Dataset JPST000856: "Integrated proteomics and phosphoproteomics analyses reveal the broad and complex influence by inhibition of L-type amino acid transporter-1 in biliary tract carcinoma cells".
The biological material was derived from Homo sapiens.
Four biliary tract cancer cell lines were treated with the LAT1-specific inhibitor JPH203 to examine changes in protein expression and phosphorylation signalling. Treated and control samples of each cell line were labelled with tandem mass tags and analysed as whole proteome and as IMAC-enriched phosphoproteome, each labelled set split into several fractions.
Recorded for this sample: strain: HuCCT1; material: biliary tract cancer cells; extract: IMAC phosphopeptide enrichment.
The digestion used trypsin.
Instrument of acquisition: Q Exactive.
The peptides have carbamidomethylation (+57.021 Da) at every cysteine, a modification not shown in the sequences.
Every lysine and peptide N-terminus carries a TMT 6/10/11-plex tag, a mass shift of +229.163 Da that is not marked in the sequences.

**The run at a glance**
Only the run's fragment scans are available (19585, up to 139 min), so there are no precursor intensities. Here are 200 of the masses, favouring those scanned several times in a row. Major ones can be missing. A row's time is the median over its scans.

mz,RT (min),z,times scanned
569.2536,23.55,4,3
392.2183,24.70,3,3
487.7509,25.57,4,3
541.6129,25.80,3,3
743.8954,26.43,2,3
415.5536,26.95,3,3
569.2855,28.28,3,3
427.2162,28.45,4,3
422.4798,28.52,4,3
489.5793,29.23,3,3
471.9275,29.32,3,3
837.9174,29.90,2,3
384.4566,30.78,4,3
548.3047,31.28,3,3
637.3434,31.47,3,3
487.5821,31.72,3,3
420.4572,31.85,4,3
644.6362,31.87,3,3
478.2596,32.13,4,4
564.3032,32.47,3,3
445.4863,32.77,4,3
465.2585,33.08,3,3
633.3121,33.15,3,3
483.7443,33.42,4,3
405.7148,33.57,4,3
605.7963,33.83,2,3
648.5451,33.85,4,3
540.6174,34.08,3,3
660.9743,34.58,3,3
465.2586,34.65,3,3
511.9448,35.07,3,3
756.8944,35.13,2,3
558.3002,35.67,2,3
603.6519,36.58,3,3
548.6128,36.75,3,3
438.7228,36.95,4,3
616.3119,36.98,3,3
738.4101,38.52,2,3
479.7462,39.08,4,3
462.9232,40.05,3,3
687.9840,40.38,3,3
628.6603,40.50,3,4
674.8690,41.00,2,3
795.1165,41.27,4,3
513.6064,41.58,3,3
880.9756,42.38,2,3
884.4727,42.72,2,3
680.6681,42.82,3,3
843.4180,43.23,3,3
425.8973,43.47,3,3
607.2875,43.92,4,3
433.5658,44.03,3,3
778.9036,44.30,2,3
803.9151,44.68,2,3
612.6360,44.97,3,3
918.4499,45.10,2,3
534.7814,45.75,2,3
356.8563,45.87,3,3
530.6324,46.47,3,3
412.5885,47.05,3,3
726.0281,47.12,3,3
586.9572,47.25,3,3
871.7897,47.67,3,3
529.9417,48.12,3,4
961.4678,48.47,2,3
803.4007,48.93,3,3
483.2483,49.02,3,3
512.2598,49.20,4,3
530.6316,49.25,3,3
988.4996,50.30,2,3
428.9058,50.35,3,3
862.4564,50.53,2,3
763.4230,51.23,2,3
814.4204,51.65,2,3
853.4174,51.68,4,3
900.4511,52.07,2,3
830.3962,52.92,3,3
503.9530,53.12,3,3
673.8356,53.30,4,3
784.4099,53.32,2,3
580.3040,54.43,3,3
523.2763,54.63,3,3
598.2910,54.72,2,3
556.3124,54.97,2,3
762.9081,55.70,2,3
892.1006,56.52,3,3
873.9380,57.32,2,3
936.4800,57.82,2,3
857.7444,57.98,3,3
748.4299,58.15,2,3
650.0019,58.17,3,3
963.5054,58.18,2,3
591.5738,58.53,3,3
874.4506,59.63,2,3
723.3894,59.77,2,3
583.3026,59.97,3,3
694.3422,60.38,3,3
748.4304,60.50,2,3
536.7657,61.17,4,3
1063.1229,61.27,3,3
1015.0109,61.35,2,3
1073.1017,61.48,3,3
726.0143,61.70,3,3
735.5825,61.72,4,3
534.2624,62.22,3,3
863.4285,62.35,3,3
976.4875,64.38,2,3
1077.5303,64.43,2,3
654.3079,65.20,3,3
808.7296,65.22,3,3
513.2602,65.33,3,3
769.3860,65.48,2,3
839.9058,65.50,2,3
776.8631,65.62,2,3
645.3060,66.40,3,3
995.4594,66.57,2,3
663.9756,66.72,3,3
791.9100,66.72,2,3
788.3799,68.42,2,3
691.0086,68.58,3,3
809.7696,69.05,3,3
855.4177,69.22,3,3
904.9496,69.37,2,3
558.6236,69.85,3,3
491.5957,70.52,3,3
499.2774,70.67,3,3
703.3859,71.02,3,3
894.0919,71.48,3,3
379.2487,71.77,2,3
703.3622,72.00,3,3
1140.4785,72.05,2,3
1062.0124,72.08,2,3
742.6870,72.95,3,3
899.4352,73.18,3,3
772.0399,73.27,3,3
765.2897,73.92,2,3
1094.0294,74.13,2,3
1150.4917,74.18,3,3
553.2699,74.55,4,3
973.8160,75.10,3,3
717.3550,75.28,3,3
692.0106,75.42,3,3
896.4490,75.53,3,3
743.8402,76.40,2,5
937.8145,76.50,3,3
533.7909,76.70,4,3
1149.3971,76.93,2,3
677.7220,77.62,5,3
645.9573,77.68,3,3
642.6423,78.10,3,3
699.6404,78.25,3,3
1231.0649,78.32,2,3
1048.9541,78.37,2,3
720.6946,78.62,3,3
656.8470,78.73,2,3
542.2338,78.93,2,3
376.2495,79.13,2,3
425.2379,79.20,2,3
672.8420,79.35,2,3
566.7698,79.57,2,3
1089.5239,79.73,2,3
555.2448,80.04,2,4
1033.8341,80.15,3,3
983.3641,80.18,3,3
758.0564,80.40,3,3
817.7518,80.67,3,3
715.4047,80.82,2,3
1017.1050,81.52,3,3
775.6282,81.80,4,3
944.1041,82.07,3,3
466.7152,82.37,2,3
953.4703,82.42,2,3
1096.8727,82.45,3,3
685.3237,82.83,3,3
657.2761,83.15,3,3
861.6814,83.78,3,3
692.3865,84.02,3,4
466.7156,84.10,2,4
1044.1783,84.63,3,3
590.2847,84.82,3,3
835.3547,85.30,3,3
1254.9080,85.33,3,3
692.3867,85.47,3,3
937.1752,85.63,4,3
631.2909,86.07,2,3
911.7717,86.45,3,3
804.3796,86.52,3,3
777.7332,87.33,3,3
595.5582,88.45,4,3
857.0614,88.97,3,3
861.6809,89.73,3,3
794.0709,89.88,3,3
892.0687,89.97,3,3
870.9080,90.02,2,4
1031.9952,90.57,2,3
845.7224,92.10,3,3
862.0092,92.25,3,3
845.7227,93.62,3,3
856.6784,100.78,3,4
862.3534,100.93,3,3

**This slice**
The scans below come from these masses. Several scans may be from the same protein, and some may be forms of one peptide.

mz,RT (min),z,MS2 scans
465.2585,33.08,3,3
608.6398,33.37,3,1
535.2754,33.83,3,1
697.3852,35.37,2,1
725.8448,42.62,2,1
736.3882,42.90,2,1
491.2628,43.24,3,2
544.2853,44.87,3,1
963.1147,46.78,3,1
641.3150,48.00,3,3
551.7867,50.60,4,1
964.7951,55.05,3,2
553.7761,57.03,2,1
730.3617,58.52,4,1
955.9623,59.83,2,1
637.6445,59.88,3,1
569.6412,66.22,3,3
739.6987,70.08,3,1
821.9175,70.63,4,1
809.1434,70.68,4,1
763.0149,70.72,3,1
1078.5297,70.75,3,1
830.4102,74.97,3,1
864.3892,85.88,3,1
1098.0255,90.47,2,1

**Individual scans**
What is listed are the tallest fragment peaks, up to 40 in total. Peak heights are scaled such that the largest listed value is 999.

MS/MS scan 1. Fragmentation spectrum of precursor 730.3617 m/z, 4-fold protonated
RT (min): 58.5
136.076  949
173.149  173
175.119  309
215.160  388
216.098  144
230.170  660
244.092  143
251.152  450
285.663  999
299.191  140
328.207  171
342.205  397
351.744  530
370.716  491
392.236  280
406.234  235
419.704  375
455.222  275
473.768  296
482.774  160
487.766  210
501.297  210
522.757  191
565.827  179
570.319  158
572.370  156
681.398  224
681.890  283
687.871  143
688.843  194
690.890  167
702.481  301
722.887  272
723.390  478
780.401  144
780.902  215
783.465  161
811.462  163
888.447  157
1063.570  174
Sequence: RDS[Phospho]LGAYASQDANEQGQDLGKR as its M+1 isotope (prob. 85%)
Source protein: 182 kDa tankyrase-1-binding protein (TNKS1BP1, Q9C0C2)
Peak labels:
m/z 136.076: immonium Y
m/z 175.119: y1
m/z 216.098: internal SQ
m/z 230.170: whole tag
m/z 244.092: internal QD
m/z 251.152: b2^2
m/z 285.663: b3-H3PO4^2
m/z 342.205: b4-H3PO4^2
m/z 351.744: y4^2
m/z 370.716: b5-H3PO4^2
m/z 406.234: b6-H3PO4^2
m/z 419.704: b5^2
m/z 455.222: b6^2
m/z 487.766: b7-H3PO4^2
m/z 501.297: b2
m/z 565.827: y8^2
m/z 570.319: b3-H3PO4
m/z 572.370: y3-NH3
m/z 702.481: y4
m/z 722.887: y11^2
m/z 723.390: y11^2 13C
m/z 780.401: y12^2
m/z 780.902: y12^2 13C
m/z 811.462: b6-H3PO4

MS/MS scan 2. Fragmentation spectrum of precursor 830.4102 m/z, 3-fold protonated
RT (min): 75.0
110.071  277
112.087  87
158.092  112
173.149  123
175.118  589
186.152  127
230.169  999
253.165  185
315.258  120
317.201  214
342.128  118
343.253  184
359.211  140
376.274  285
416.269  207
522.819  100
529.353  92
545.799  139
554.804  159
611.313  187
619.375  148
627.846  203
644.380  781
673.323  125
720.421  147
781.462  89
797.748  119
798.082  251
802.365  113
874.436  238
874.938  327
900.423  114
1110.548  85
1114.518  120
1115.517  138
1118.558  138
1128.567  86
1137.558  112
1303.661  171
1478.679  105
Sequence: SVIDLRPEDVVHESGS[Phospho]LGDR (prob. 45%); else SVIDLRPEDVVHES[Phospho]GSLGDR (prob. 45%)
Positional isomers that this scan does not fully resolve.
Source protein: Synaptotagmin-like protein 4 (SYTL4, Q96C24)
Peak labels under the best match:
m/z 110.071: immonium H
m/z 112.087: immonium R-NH3
m/z 158.092: y1-NH3
m/z 175.118: y1
m/z 230.169: whole tag
m/z 317.201: b1
m/z 342.128: internal PED
m/z 416.269: b2
m/z 529.353: b3
m/z 627.846: b9^2
m/z 644.380: b4
m/z 673.323: y7-H3PO4
m/z 797.748: precursor-H3PO4^3
m/z 798.082: precursor-H3PO4^3 13C
m/z 802.365: y8-H3PO4
m/z 874.436: y16-H3PO4^2
m/z 874.938: y16-H3PO4^2 13C
m/z 1137.558: y11-H3PO4
m/z 1478.679: y14-H3PO4

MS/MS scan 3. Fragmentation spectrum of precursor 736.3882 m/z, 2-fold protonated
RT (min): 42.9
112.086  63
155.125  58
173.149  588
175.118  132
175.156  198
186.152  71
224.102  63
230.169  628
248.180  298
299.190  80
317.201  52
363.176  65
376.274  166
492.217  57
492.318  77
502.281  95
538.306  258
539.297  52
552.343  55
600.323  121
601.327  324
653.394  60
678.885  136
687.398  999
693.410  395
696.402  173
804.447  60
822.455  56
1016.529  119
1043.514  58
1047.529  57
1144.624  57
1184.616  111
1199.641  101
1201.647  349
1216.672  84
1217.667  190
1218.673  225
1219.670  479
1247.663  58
Sequence: S[Phospho]PREPGYK (prob. 99%)
Source protein: Thyroid hormone receptor-associated protein 3 (THRAP3, Q9Y2W1)
Peak labels:
m/z 112.086: immonium R-NH3
m/z 230.169: whole tag
m/z 376.274: y1
m/z 538.306: y7^2
m/z 552.343: b3-H3PO4
m/z 687.398: precursor-H3PO4^2
m/z 693.410: y4
m/z 804.447: y5-H2O
m/z 822.455: y5

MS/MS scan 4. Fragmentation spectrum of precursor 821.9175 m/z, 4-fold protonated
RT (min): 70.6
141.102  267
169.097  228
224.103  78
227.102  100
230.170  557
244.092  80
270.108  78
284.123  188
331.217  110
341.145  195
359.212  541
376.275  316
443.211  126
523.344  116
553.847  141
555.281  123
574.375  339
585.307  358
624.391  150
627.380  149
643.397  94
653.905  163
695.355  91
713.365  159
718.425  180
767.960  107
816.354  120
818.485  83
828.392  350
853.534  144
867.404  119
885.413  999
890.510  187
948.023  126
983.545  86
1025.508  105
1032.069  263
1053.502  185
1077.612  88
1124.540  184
Sequence: EPEQDGPAAPADGSTVESLPRPLS[Phospho]PTK (prob. 98%)
Source protein: Apoptosis-stimulating of p53 protein 1 (PPP1R13B, Q96KQ4)
Peak labels:
m/z 141.102: internal PA-CO
m/z 169.097: internal PA
m/z 227.102: internal PE
m/z 230.170: whole tag
m/z 244.092: internal QD
m/z 270.108: internal DGP
m/z 284.123: internal PAD
m/z 331.217: a1
m/z 341.145: internal DGPA
m/z 359.212: b1
m/z 376.275: y1
m/z 553.847: y8-H3PO4^2
m/z 574.375: y3
m/z 585.307: b3
m/z 643.397: y4-H3PO4
m/z 653.905: y10-H3PO4^2
m/z 695.355: b4-H2O
m/z 713.365: b4
m/z 718.425: y11-H3PO4^2
m/z 767.960: y12-H3PO4^2
m/z 818.485: y13-H3PO4^2
m/z 828.392: b5
m/z 853.534: y6-H3PO4
m/z 867.404: b6-H2O
m/z 885.413: b6
m/z 890.510: y15-H3PO4^2
m/z 948.023: y16-H3PO4^2
m/z 983.545: y17-H3PO4^2
m/z 1025.508: a8
m/z 1032.069: y18-H3PO4^2
m/z 1053.502: b8
m/z 1124.540: b9

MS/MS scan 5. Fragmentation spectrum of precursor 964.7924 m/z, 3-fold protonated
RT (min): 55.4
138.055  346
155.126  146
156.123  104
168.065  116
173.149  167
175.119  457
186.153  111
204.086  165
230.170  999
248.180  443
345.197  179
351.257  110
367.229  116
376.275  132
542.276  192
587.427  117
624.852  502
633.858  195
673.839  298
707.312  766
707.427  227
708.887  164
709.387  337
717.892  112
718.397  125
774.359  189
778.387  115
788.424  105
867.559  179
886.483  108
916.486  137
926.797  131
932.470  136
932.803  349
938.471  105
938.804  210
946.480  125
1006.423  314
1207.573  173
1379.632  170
Sequence: KRSSECLDGTLT[Phospho]PSDGQSMER (prob. 45%); else KRS[Phospho]SECLDGTLTPSDGQSMER (prob. 15%); else KRSS[Phospho]ECLDGTLTPSDGQSMER (prob. 15%); else KRSSECLDGT[Phospho]LTPSDGQSMER (prob. 15%)
Positional isomers that this scan does not fully resolve.
Source protein: Vacuolar fusion protein MON1 homolog A (MON1A, Q86VX9)
Peak labels under the best match:
m/z 175.119: y1
m/z 230.170: whole tag
m/z 587.427: b1
m/z 707.312: y6
m/z 708.887: b8-H2O^2
m/z 717.892: b8^2
m/z 718.397: b8^2 13C
m/z 1006.423: y9

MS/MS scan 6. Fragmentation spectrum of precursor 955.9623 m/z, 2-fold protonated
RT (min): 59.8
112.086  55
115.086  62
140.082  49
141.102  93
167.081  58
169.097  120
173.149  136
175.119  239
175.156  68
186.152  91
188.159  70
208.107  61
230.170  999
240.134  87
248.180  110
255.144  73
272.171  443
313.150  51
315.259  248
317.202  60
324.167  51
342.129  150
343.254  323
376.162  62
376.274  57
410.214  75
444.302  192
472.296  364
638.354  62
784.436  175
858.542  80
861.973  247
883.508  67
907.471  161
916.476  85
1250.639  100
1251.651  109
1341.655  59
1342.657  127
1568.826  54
Sequence: LEPTNVQTVTCS[Phospho]PR (prob. 75%); else LEPTNVQT[Phospho]VTCSPR (prob. 10%)
Positional isomers that this scan does not fully resolve.
Source protein: Cell division control protein 6 homolog (CDC6, Q99741)
Peak labels under the best match:
m/z 112.086: immonium R-NH3
m/z 175.119: y1
m/z 230.170: whole tag
m/z 255.144: y2-NH3
m/z 272.171: y2
m/z 313.150: internal PTN
m/z 315.259: a1
m/z 343.254: b1
m/z 444.302: a2
m/z 472.296: b2
m/z 784.436: b5
m/z 883.508: b6
m/z 1341.655: y12-H3PO4

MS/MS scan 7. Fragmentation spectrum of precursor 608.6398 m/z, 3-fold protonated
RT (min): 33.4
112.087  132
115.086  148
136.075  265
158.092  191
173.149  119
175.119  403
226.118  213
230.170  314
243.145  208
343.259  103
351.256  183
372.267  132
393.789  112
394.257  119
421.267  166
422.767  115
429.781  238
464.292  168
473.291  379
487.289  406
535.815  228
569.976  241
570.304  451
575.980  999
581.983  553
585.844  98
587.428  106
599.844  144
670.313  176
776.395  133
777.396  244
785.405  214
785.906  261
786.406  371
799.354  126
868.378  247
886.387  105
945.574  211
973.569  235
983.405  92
Sequence: KRDS[Phospho]QGTYSSR as its M+1 isotope (prob. 35%); else KRDSQ[Deamidated]GT[Phospho]YSSR (prob. 5%)
Source protein: 182 kDa tankyrase-1-binding protein (TNKS1BP1, Q9C0C2), if the peptide is right
Peak labels under the best match:
m/z 112.087: immonium R-NH3
m/z 136.075: immonium Y
m/z 158.092: y1-NH3
m/z 175.119: y1
m/z 230.170: whole tag
m/z 372.267: b2^2
m/z 421.267: b3-NH3^2
m/z 429.781: b3^2
m/z 464.292: b4-H3PO4^2
m/z 587.428: b1
m/z 670.313: y6

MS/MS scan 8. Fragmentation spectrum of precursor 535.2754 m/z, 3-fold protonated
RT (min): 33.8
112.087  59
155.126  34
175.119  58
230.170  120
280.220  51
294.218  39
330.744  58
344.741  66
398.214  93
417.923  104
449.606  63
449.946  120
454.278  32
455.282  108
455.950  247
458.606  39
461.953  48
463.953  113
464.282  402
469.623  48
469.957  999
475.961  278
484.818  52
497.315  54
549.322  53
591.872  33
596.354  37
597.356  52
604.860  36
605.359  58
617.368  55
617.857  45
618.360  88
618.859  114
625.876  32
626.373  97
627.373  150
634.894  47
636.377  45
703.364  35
Sequence: KTPS[Phospho]RPGS[Phospho]R (prob. 50%); else KT[Phospho]PSRPGS[Phospho]R (prob. 30%); else KT[Phospho]PS[Phospho]RPGSR (prob. 10%)
Positional isomers that this scan does not fully resolve.
Source protein: Dystonin (DST, Q03001)
Peak labels under the best match:
m/z 112.087: immonium R-NH3
m/z 175.119: y1
m/z 230.170: whole tag
m/z 294.218: b1^2
m/z 344.741: b2^2
m/z 398.214: y4-H3PO4

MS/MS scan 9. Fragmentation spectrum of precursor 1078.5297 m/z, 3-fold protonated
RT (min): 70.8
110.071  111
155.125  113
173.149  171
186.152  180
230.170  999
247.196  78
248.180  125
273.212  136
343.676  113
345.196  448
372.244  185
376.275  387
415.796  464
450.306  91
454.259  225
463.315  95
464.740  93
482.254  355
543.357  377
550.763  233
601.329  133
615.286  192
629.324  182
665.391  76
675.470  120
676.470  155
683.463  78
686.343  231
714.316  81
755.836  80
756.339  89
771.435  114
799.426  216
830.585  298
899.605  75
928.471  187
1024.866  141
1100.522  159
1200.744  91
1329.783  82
Sequence: DHFGLEGDEESTM[Oxidation]LEDSVS[Phospho]PKK (prob. 90%)
Source protein: Talin-1 (TLN1, Q9Y490)
Peak labels:
m/z 110.071: immonium H
m/z 230.170: whole tag
m/z 343.676: b4^2
m/z 345.196: b1
m/z 376.275: y1
m/z 415.796: y3^2
m/z 450.306: y4-H3PO4^2
m/z 454.259: a2
m/z 464.740: b6^2
m/z 482.254: b2
m/z 543.357: y6-H3PO4^2
m/z 550.763: b8^2
m/z 601.329: a3
m/z 615.286: b9^2
m/z 629.324: b3
m/z 665.391: y8-H3PO4^2
m/z 686.343: b4
m/z 714.316: b11-H2O^2
m/z 771.435: a5
m/z 799.426: b5
m/z 830.585: y3
m/z 899.605: y4-H3PO4
m/z 928.471: b6
m/z 1100.522: b8
m/z 1200.744: y7-H3PO4
m/z 1329.783: y8-H3PO4

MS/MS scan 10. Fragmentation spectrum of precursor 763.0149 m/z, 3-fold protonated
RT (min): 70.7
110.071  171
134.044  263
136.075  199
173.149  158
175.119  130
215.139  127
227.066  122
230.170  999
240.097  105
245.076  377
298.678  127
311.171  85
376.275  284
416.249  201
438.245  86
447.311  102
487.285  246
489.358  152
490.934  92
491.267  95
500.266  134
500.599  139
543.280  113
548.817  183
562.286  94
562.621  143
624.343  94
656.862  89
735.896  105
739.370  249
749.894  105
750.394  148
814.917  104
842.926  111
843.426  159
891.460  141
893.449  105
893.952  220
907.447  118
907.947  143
Sequence: WAHDKFS[Phospho]GEEGEIED (prob. 99%)
Source protein: Thyroid hormone receptor-associated protein 3 (THRAP3, Q9Y2W1)
Peak labels:
m/z 110.071: immonium H
m/z 134.044: y1
m/z 230.170: whole tag
m/z 245.076: y2-H2O
m/z 416.249: b1
m/z 487.285: b2
m/z 548.817: b5^2
m/z 624.343: b3
m/z 656.862: b7-H3PO4^2
m/z 739.370: b4
m/z 749.894: b9-H3PO4^2
m/z 750.394: b9-H3PO4^2 13C
m/z 842.926: b11-H3PO4^2
m/z 843.426: b11-H3PO4^2 13C
m/z 907.447: b12-H3PO4^2
m/z 907.947: b12-H3PO4^2 13C

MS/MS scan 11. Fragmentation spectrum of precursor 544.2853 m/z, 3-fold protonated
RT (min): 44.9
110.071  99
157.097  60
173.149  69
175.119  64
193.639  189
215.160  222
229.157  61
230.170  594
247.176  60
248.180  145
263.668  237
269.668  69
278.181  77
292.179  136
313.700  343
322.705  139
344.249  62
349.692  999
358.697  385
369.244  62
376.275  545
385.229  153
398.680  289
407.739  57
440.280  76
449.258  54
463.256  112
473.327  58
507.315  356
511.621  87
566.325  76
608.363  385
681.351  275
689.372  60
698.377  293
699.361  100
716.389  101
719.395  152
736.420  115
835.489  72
Sequence: RAS[Phospho]GDVQTMK (prob. 99%)
Source protein: DENN domain-containing protein 4C (DENND4C, Q5VZ89)
Peak labels:
m/z 193.639: b1^2
m/z 229.157: b2^2
m/z 230.170: whole tag
m/z 263.668: b3-H3PO4^2
m/z 292.179: b4-H3PO4^2
m/z 349.692: b5-H3PO4^2
m/z 376.275: y1
m/z 398.680: b5^2
m/z 440.280: b2-NH3
m/z 463.256: b7-H3PO4^2
m/z 507.315: y2
m/z 511.621: precursor-H3PO4^3
m/z 608.363: y3
m/z 698.377: b5-H3PO4
m/z 719.395: y4-NH3
m/z 736.420: y4
m/z 835.489: y5

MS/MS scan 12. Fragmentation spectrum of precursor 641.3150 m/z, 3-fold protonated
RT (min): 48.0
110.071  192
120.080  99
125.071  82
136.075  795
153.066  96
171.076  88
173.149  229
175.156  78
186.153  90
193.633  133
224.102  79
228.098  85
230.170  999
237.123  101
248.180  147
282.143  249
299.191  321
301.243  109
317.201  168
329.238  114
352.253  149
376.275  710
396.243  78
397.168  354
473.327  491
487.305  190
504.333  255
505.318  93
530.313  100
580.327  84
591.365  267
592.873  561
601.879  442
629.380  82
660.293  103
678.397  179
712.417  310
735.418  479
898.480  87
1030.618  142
Sequence: S[Phospho]PPSTGSTYGSSQK (prob. 90%); else SPPS[Phospho]TGSTYGSSQK (prob. 5%)
Positional isomers that this scan does not fully resolve.
Source protein: Thyroid hormone receptor-associated protein 3 (THRAP3, Q9Y2W1)
Peak labels under the best match:
m/z 136.075: immonium Y
m/z 230.170: whole tag
m/z 282.143: internal PPS
m/z 376.275: y1
m/z 396.243: b2-H3PO4
m/z 397.168: b1
m/z 487.305: y2-NH3
m/z 504.333: y2
m/z 580.327: b4-H3PO4
m/z 591.365: y3
m/z 660.293: b4-H2O
m/z 678.397: y4
m/z 735.418: y5
m/z 898.480: y6

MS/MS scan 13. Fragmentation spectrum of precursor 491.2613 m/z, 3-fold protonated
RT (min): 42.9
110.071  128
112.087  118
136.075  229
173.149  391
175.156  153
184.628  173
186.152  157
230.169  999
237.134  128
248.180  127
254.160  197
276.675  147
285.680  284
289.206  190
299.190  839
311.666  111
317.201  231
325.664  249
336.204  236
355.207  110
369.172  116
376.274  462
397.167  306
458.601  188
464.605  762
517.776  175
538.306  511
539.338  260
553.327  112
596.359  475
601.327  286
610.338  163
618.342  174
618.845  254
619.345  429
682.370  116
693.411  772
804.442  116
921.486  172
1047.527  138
The same neutral mass as scan 3, at another charge and at about the same time. Shared peaks include scan 3's y1, y4 and y7^2.
Sequence: S[Phospho]PREPGYK (prob. 99%)
Source protein: Thyroid hormone receptor-associated protein 3 (THRAP3, Q9Y2W1)
Peak labels:
m/z 112.087: immonium R-NH3
m/z 136.075: immonium Y
m/z 230.169: whole tag
m/z 276.675: b3-H3PO4^2
m/z 325.664: b3^2
m/z 369.172: a1
m/z 376.274: y1
m/z 397.167: b1
m/z 458.601: precursor-H3PO4^3
m/z 538.306: y7^2
m/z 539.338: y2
m/z 596.359: y3
m/z 693.411: y4
m/z 804.442: y5-H2O

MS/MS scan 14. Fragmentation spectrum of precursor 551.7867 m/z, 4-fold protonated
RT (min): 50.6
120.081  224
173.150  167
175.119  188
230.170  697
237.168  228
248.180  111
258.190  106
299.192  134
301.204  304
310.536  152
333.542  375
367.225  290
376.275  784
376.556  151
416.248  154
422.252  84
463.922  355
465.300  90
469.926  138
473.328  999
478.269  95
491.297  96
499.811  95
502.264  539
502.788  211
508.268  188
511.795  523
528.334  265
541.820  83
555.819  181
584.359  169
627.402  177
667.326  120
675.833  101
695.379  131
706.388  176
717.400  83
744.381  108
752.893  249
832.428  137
Sequence: GRKES[Phospho]EFDDEPK (prob. 99%)
Source protein: Thyroid hormone receptor-associated protein 3 (THRAP3, Q9Y2W1)
Peak labels:
m/z 120.081: immonium F
m/z 230.170: whole tag
m/z 237.168: y2^2
m/z 310.536: b4^3
m/z 376.275: y1
m/z 465.300: b4^2
m/z 473.328: y2
m/z 499.811: b5-H3PO4^2
m/z 584.359: y3-H2O
m/z 695.379: b8-H3PO4^2
m/z 717.400: y4
m/z 752.893: b9-H3PO4^2
m/z 832.428: y5

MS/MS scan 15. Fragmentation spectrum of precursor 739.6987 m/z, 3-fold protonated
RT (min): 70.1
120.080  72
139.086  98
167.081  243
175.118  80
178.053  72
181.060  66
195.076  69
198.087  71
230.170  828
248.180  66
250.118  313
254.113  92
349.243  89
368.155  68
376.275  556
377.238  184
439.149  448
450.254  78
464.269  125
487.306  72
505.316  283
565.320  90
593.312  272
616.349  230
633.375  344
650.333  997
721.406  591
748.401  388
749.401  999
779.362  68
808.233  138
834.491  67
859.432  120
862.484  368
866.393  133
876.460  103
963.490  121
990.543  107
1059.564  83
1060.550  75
Sequence: FSEGVLQS[Phospho]PSQDQEK (prob. 99%)
Source protein: 182 kDa tankyrase-1-binding protein (TNKS1BP1, Q9C0C2)
Peak labels:
m/z 120.080: immonium F
m/z 230.170: whole tag
m/z 349.243: a1
m/z 376.275: y1
m/z 377.238: b1
m/z 464.269: b2
m/z 487.306: y2-H2O
m/z 505.316: y2
m/z 565.320: a3
m/z 593.312: b3
m/z 616.349: y3-NH3
m/z 633.375: y3
m/z 650.333: b4
m/z 721.406: a5
m/z 748.401: y4
m/z 749.401: b5
m/z 834.491: a6
m/z 859.432: y5-NH3
m/z 862.484: b6
m/z 876.460: y5
m/z 963.490: y6
m/z 990.543: b7
m/z 1059.564: b8-H3PO4
m/z 1060.550: y7

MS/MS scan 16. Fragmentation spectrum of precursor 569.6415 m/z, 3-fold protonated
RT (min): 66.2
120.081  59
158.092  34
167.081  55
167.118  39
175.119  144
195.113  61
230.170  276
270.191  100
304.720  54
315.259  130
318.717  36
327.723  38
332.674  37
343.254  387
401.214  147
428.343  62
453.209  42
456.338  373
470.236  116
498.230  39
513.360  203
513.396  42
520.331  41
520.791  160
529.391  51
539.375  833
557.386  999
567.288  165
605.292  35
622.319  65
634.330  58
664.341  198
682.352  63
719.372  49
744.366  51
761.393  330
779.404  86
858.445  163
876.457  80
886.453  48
Sequence: LITPPPPPPS[Phospho]PER (prob. 98%)
Source protein: Proline-rich protein 11 (PRR11, Q96HE9)
Peak labels:
m/z 158.092: y1-NH3
m/z 167.118: internal PP-CO
m/z 175.119: y1
m/z 195.113: internal PP
m/z 230.170: whole tag
m/z 315.259: a1
m/z 332.674: y6-H3PO4^2
m/z 343.254: b1
m/z 401.214: y3
m/z 428.343: a2
m/z 456.338: b2
m/z 470.236: y4-H3PO4
m/z 529.391: a3
m/z 539.375: b3-H2O
m/z 557.386: b3
m/z 567.288: y5-H3PO4
m/z 664.341: y6-H3PO4
m/z 761.393: y7-H3PO4
m/z 858.445: y8-H3PO4

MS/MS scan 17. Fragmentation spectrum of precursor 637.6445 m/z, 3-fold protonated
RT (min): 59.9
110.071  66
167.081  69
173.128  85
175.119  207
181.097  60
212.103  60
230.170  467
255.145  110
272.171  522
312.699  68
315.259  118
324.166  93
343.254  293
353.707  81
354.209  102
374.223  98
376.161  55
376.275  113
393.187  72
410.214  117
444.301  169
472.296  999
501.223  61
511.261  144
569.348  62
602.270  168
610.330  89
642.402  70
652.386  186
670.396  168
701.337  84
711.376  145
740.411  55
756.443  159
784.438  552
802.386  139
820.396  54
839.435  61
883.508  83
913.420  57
Sequence: LEPTNVQTVTCS[Phospho]PR (prob. 98%)
Source protein: Cell division control protein 6 homolog (CDC6, Q99741)
Peak labels:
m/z 175.119: y1
m/z 230.170: whole tag
m/z 255.145: y2-NH3
m/z 272.171: y2
m/z 315.259: a1
m/z 343.254: b1
m/z 444.301: a2
m/z 472.296: b2
m/z 501.223: y4-H3PO4
m/z 569.348: b3
m/z 602.270: y5-H3PO4
m/z 642.402: a4
m/z 652.386: b4-H2O
m/z 670.396: b4
m/z 701.337: y6-H3PO4
m/z 756.443: a5
m/z 784.438: b5
m/z 802.386: y7-H3PO4
m/z 883.508: b6

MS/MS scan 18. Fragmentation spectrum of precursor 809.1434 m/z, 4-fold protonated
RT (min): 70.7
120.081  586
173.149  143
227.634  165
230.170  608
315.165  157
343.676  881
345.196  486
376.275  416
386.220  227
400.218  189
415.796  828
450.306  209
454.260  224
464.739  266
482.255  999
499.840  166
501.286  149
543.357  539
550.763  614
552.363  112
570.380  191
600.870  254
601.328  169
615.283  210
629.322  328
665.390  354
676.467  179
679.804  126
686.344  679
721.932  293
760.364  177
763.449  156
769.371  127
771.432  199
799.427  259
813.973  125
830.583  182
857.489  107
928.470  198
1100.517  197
Same neutral mass as scan 9, in a different charge state and at about the same time. Shared peaks include that scan's b6, b6^2, b8, b8^2, b9^2, y1, y3 and y3^2.
Sequence: DHFGLEGDEESTM[Oxidation]LEDSVS[Phospho]PKK (prob. 99%)
Source protein: Talin-1 (TLN1, Q9Y490)
Peak labels:
m/z 120.081: immonium F
m/z 230.170: whole tag
m/z 315.165: b3^2
m/z 343.676: b4^2
m/z 345.196: b1
m/z 376.275: y1
m/z 400.218: b5^2
m/z 415.796: y3^2
m/z 450.306: y4-H3PO4^2
m/z 454.260: a2
m/z 464.739: b6^2
m/z 482.255: b2
m/z 499.840: y5-H3PO4^2
m/z 543.357: y6-H3PO4^2
m/z 550.763: b8^2
m/z 600.870: y7-H3PO4^2
m/z 601.328: a3
m/z 615.283: b9^2
m/z 629.322: b3
m/z 665.390: y8-H3PO4^2
m/z 679.804: b10^2
m/z 686.344: b4
m/z 721.932: y9-H3PO4^2
m/z 769.371: y16^3
m/z 771.432: a5
m/z 799.427: b5
m/z 830.583: y3
m/z 928.470: b6
m/z 1100.517: b8

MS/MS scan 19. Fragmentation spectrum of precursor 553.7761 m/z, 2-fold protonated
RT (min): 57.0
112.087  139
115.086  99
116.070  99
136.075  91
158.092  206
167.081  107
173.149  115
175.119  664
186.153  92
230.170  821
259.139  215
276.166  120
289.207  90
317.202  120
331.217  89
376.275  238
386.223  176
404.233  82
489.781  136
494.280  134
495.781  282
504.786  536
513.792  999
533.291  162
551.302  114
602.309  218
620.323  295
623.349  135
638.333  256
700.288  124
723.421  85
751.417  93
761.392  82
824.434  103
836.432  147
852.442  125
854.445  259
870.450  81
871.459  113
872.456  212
Sequence: SS[Phospho]FSITR (prob. 70%); else SSFS[Phospho]ITR (prob. 20%); else SSFSIT[Phospho]R (prob. 5%)
Positional isomers that this scan does not fully resolve.
Source protein: Thyroid hormone receptor-associated protein 3 (THRAP3, Q9Y2W1)
Peak labels under the best match:
m/z 112.087: immonium R-NH3
m/z 158.092: y1-NH3
m/z 175.119: y1
m/z 230.170: whole tag
m/z 259.139: y2-NH3
m/z 276.166: y2
m/z 289.207: a1
m/z 317.202: b1
m/z 386.223: b2-H3PO4
m/z 504.786: precursor-H3PO4^2
m/z 533.291: b3-H3PO4
m/z 620.323: b4-H3PO4
m/z 623.349: y5
m/z 700.288: b4-H2O

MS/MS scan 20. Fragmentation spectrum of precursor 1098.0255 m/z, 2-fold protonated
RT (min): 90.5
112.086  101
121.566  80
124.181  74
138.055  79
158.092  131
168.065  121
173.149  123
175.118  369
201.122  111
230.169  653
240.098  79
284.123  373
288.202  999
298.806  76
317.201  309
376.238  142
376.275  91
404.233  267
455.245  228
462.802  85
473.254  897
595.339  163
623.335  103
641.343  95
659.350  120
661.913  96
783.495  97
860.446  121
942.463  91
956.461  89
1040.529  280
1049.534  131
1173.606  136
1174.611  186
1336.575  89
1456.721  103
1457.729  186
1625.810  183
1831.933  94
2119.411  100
Sequence: unassigned

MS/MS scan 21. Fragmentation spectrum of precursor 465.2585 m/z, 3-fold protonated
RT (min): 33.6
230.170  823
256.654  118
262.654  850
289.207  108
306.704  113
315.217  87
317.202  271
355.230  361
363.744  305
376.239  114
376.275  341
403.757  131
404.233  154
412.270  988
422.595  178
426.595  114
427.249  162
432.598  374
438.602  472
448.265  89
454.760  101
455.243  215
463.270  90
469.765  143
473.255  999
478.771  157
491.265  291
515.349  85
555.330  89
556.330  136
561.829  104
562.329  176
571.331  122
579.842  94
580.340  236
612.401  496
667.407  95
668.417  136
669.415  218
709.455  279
Sequence: SSS[Phospho]PPPRK (prob. 98%)
Source protein: Thyroid hormone receptor-associated protein 3 (THRAP3, Q9Y2W1)
Peak labels:
m/z 230.170: whole tag
m/z 289.207: a1
m/z 306.704: y3-NH3^2
m/z 315.217: y3^2
m/z 317.202: b1
m/z 355.230: y4-NH3^2
m/z 363.744: y4^2
m/z 376.239: a2
m/z 376.275: y1
m/z 403.757: y5-NH3^2
m/z 404.233: b2
m/z 412.270: y5^2
m/z 432.598: precursor-H3PO4^3
m/z 448.265: internal PPPR
m/z 473.255: b3-H3PO4
m/z 515.349: y2-NH3
m/z 612.401: y3-NH3
m/z 709.455: y4-NH3

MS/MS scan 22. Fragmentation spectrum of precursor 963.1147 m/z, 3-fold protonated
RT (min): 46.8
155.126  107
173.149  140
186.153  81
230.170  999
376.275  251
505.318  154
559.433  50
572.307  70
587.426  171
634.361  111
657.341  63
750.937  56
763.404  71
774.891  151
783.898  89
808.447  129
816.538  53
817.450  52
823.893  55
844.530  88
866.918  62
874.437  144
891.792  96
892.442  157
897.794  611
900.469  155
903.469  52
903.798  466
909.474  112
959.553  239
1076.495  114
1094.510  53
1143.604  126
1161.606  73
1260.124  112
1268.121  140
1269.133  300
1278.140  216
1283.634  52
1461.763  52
Sequence: KQEDS[Phospho]DKDS[Phospho]DEEEEK (prob. 99%)
Source protein: AT-rich interactive domain-containing protein 4A (ARID4A, P29374)
Peak labels:
m/z 230.170: whole tag
m/z 376.275: y1
m/z 505.318: y2
m/z 559.433: a1
m/z 572.307: b6-H3PO4^2
m/z 587.426: b1
m/z 634.361: y3
m/z 750.937: b7-H3PO4^2
m/z 763.404: y4
m/z 774.891: y9-H3PO4^2
m/z 808.447: b8-H3PO4^2
m/z 816.538: a3
m/z 844.530: b3
m/z 874.437: y5-H2O
m/z 892.442: y5
m/z 959.553: b4
m/z 1076.495: y7-H3PO4
m/z 1143.604: b6-H3PO4

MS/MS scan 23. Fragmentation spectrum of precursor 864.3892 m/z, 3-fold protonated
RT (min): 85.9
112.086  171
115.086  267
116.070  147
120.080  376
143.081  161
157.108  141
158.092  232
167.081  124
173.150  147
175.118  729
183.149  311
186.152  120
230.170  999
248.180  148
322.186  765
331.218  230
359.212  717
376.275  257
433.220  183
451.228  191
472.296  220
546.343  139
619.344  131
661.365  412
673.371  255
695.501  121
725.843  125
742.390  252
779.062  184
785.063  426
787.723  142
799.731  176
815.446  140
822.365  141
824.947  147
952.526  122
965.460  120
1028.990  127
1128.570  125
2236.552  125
Sequence: unknown

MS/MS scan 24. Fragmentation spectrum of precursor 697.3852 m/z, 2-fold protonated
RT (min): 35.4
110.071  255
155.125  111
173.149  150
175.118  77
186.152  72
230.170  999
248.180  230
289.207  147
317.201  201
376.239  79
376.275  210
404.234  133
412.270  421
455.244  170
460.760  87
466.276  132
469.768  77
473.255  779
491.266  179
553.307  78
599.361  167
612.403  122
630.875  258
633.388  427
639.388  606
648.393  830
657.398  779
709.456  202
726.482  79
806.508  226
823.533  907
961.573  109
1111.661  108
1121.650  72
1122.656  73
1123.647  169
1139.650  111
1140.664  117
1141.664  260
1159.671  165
Same neutral mass as scan 21, at another charge, but 2 min later. Recurring here: scan 21's b1, b2, y1 and y5^2.
Sequence: SSS[Phospho]PPPRK (prob. 99%)
Source protein: Thyroid hormone receptor-associated protein 3 (THRAP3, Q9Y2W1)
Peak labels:
m/z 230.170: whole tag
m/z 289.207: a1
m/z 317.201: b1
m/z 376.239: a2
m/z 376.275: y1
m/z 404.234: b2
m/z 412.270: y5^2
m/z 460.760: b7-H3PO4^2
m/z 473.255: b3-H3PO4
m/z 612.403: y3-NH3
m/z 648.393: precursor-H3PO4^2
m/z 709.456: y4-NH3
m/z 726.482: y4
m/z 806.508: y5-NH3
m/z 823.533: y5

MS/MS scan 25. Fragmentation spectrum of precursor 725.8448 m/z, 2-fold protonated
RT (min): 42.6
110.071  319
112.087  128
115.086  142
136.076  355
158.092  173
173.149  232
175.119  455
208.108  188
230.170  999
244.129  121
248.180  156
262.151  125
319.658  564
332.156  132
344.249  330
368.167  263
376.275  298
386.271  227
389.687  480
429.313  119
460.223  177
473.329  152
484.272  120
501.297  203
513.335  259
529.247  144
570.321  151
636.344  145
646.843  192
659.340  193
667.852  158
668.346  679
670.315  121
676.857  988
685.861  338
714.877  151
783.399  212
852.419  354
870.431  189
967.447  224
Sequence: RDS[Phospho]LGTYSSR (prob. 99%)
Source protein: 182 kDa tankyrase-1-binding protein (TNKS1BP1, Q9C0C2)
Peak labels:
m/z 112.087: immonium R-NH3
m/z 136.076: immonium Y
m/z 158.092: y1-NH3
m/z 175.119: y1
m/z 230.170: whole tag
m/z 262.151: y2
m/z 332.156: y3-NH3
m/z 386.271: b1
m/z 484.272: b2-NH3
m/z 501.297: b2
m/z 570.321: b3-H3PO4
m/z 670.315: y6
m/z 676.857: precursor-H3PO4^2
m/z 783.399: y7
m/z 852.419: y8-H3PO4
m/z 967.447: y9-H3PO4

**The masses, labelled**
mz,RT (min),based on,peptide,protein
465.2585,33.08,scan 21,SSS[Phospho]PPPRK,THRAP3
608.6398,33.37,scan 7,KRDS[Phospho]QGTYSSR as its M+1 isotope (only a guess),"TNKS1BP1, if the peptide is right"
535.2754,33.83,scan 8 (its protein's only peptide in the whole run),KTPS[Phospho]RPGS[Phospho]R (site uncertain),DST (rests on one peptide)
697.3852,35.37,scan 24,SSS[Phospho]PPPRK,THRAP3
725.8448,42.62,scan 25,RDS[Phospho]LGTYSSR,TNKS1BP1
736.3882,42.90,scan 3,S[Phospho]PREPGYK,THRAP3
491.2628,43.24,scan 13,S[Phospho]PREPGYK,THRAP3
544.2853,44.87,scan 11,RAS[Phospho]GDVQTMK,DENND4C
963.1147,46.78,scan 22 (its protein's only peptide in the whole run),KQEDS[Phospho]DKDS[Phospho]DEEEEK,ARID4A (rests on one peptide)
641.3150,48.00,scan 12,S[Phospho]PPSTGSTYGSSQK (site uncertain),THRAP3
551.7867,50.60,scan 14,GRKES[Phospho]EFDDEPK,THRAP3
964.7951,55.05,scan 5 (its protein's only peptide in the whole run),KRSSECLDGTLT[Phospho]PSDGQSMER (site uncertain),MON1A (rests on one peptide)
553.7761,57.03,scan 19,SS[Phospho]FSITR (site uncertain),THRAP3
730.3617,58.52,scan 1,RDS[Phospho]LGAYASQDANEQGQDLGKR as its M+1 isotope,TNKS1BP1
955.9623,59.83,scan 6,LEPTNVQTVTCS[Phospho]PR (site uncertain),CDC6
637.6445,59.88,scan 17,LEPTNVQTVTCS[Phospho]PR,CDC6
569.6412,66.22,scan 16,LITPPPPPPS[Phospho]PER,PRR11
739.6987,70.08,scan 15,FSEGVLQS[Phospho]PSQDQEK,TNKS1BP1
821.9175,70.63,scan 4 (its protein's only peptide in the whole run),EPEQDGPAAPADGSTVESLPRPLS[Phospho]PTK,PPP1R13B (rests on one peptide)
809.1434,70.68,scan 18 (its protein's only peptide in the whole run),DHFGLEGDEESTM[Oxidation]LEDSVS[Phospho]PKK,TLN1 (rests on one peptide)
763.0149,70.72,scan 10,WAHDKFS[Phospho]GEEGEIED,THRAP3
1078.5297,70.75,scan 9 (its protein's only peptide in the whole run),DHFGLEGDEESTM[Oxidation]LEDSVS[Phospho]PKK,TLN1 (rests on one peptide)
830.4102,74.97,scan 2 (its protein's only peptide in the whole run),SVIDLRPEDVVHESGS[Phospho]LGDR (site uncertain),SYTL4 (rests on one peptide)
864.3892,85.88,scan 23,unassigned,-
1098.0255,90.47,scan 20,unassigned,-

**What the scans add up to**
- Scans 1, 15 and 25: 3 peptides of 182 kDa tankyrase-1-binding protein (TNKS1BP1, Q9C0C2). These scans cover residues 428-442, 870-879 and 891-912 of its 1729 residues. Scan 7 may belong here too.
- Scans 3, 10, 12, 13, 14, 19, 21 and 24: 6 peptides of Thyroid hormone receptor-associated protein 3 (THRAP3, Q9Y2W1). These scans cover residues 320-333, 440-451, 533-540, 559-565, 698-705 and 922-936 of its 955 residues.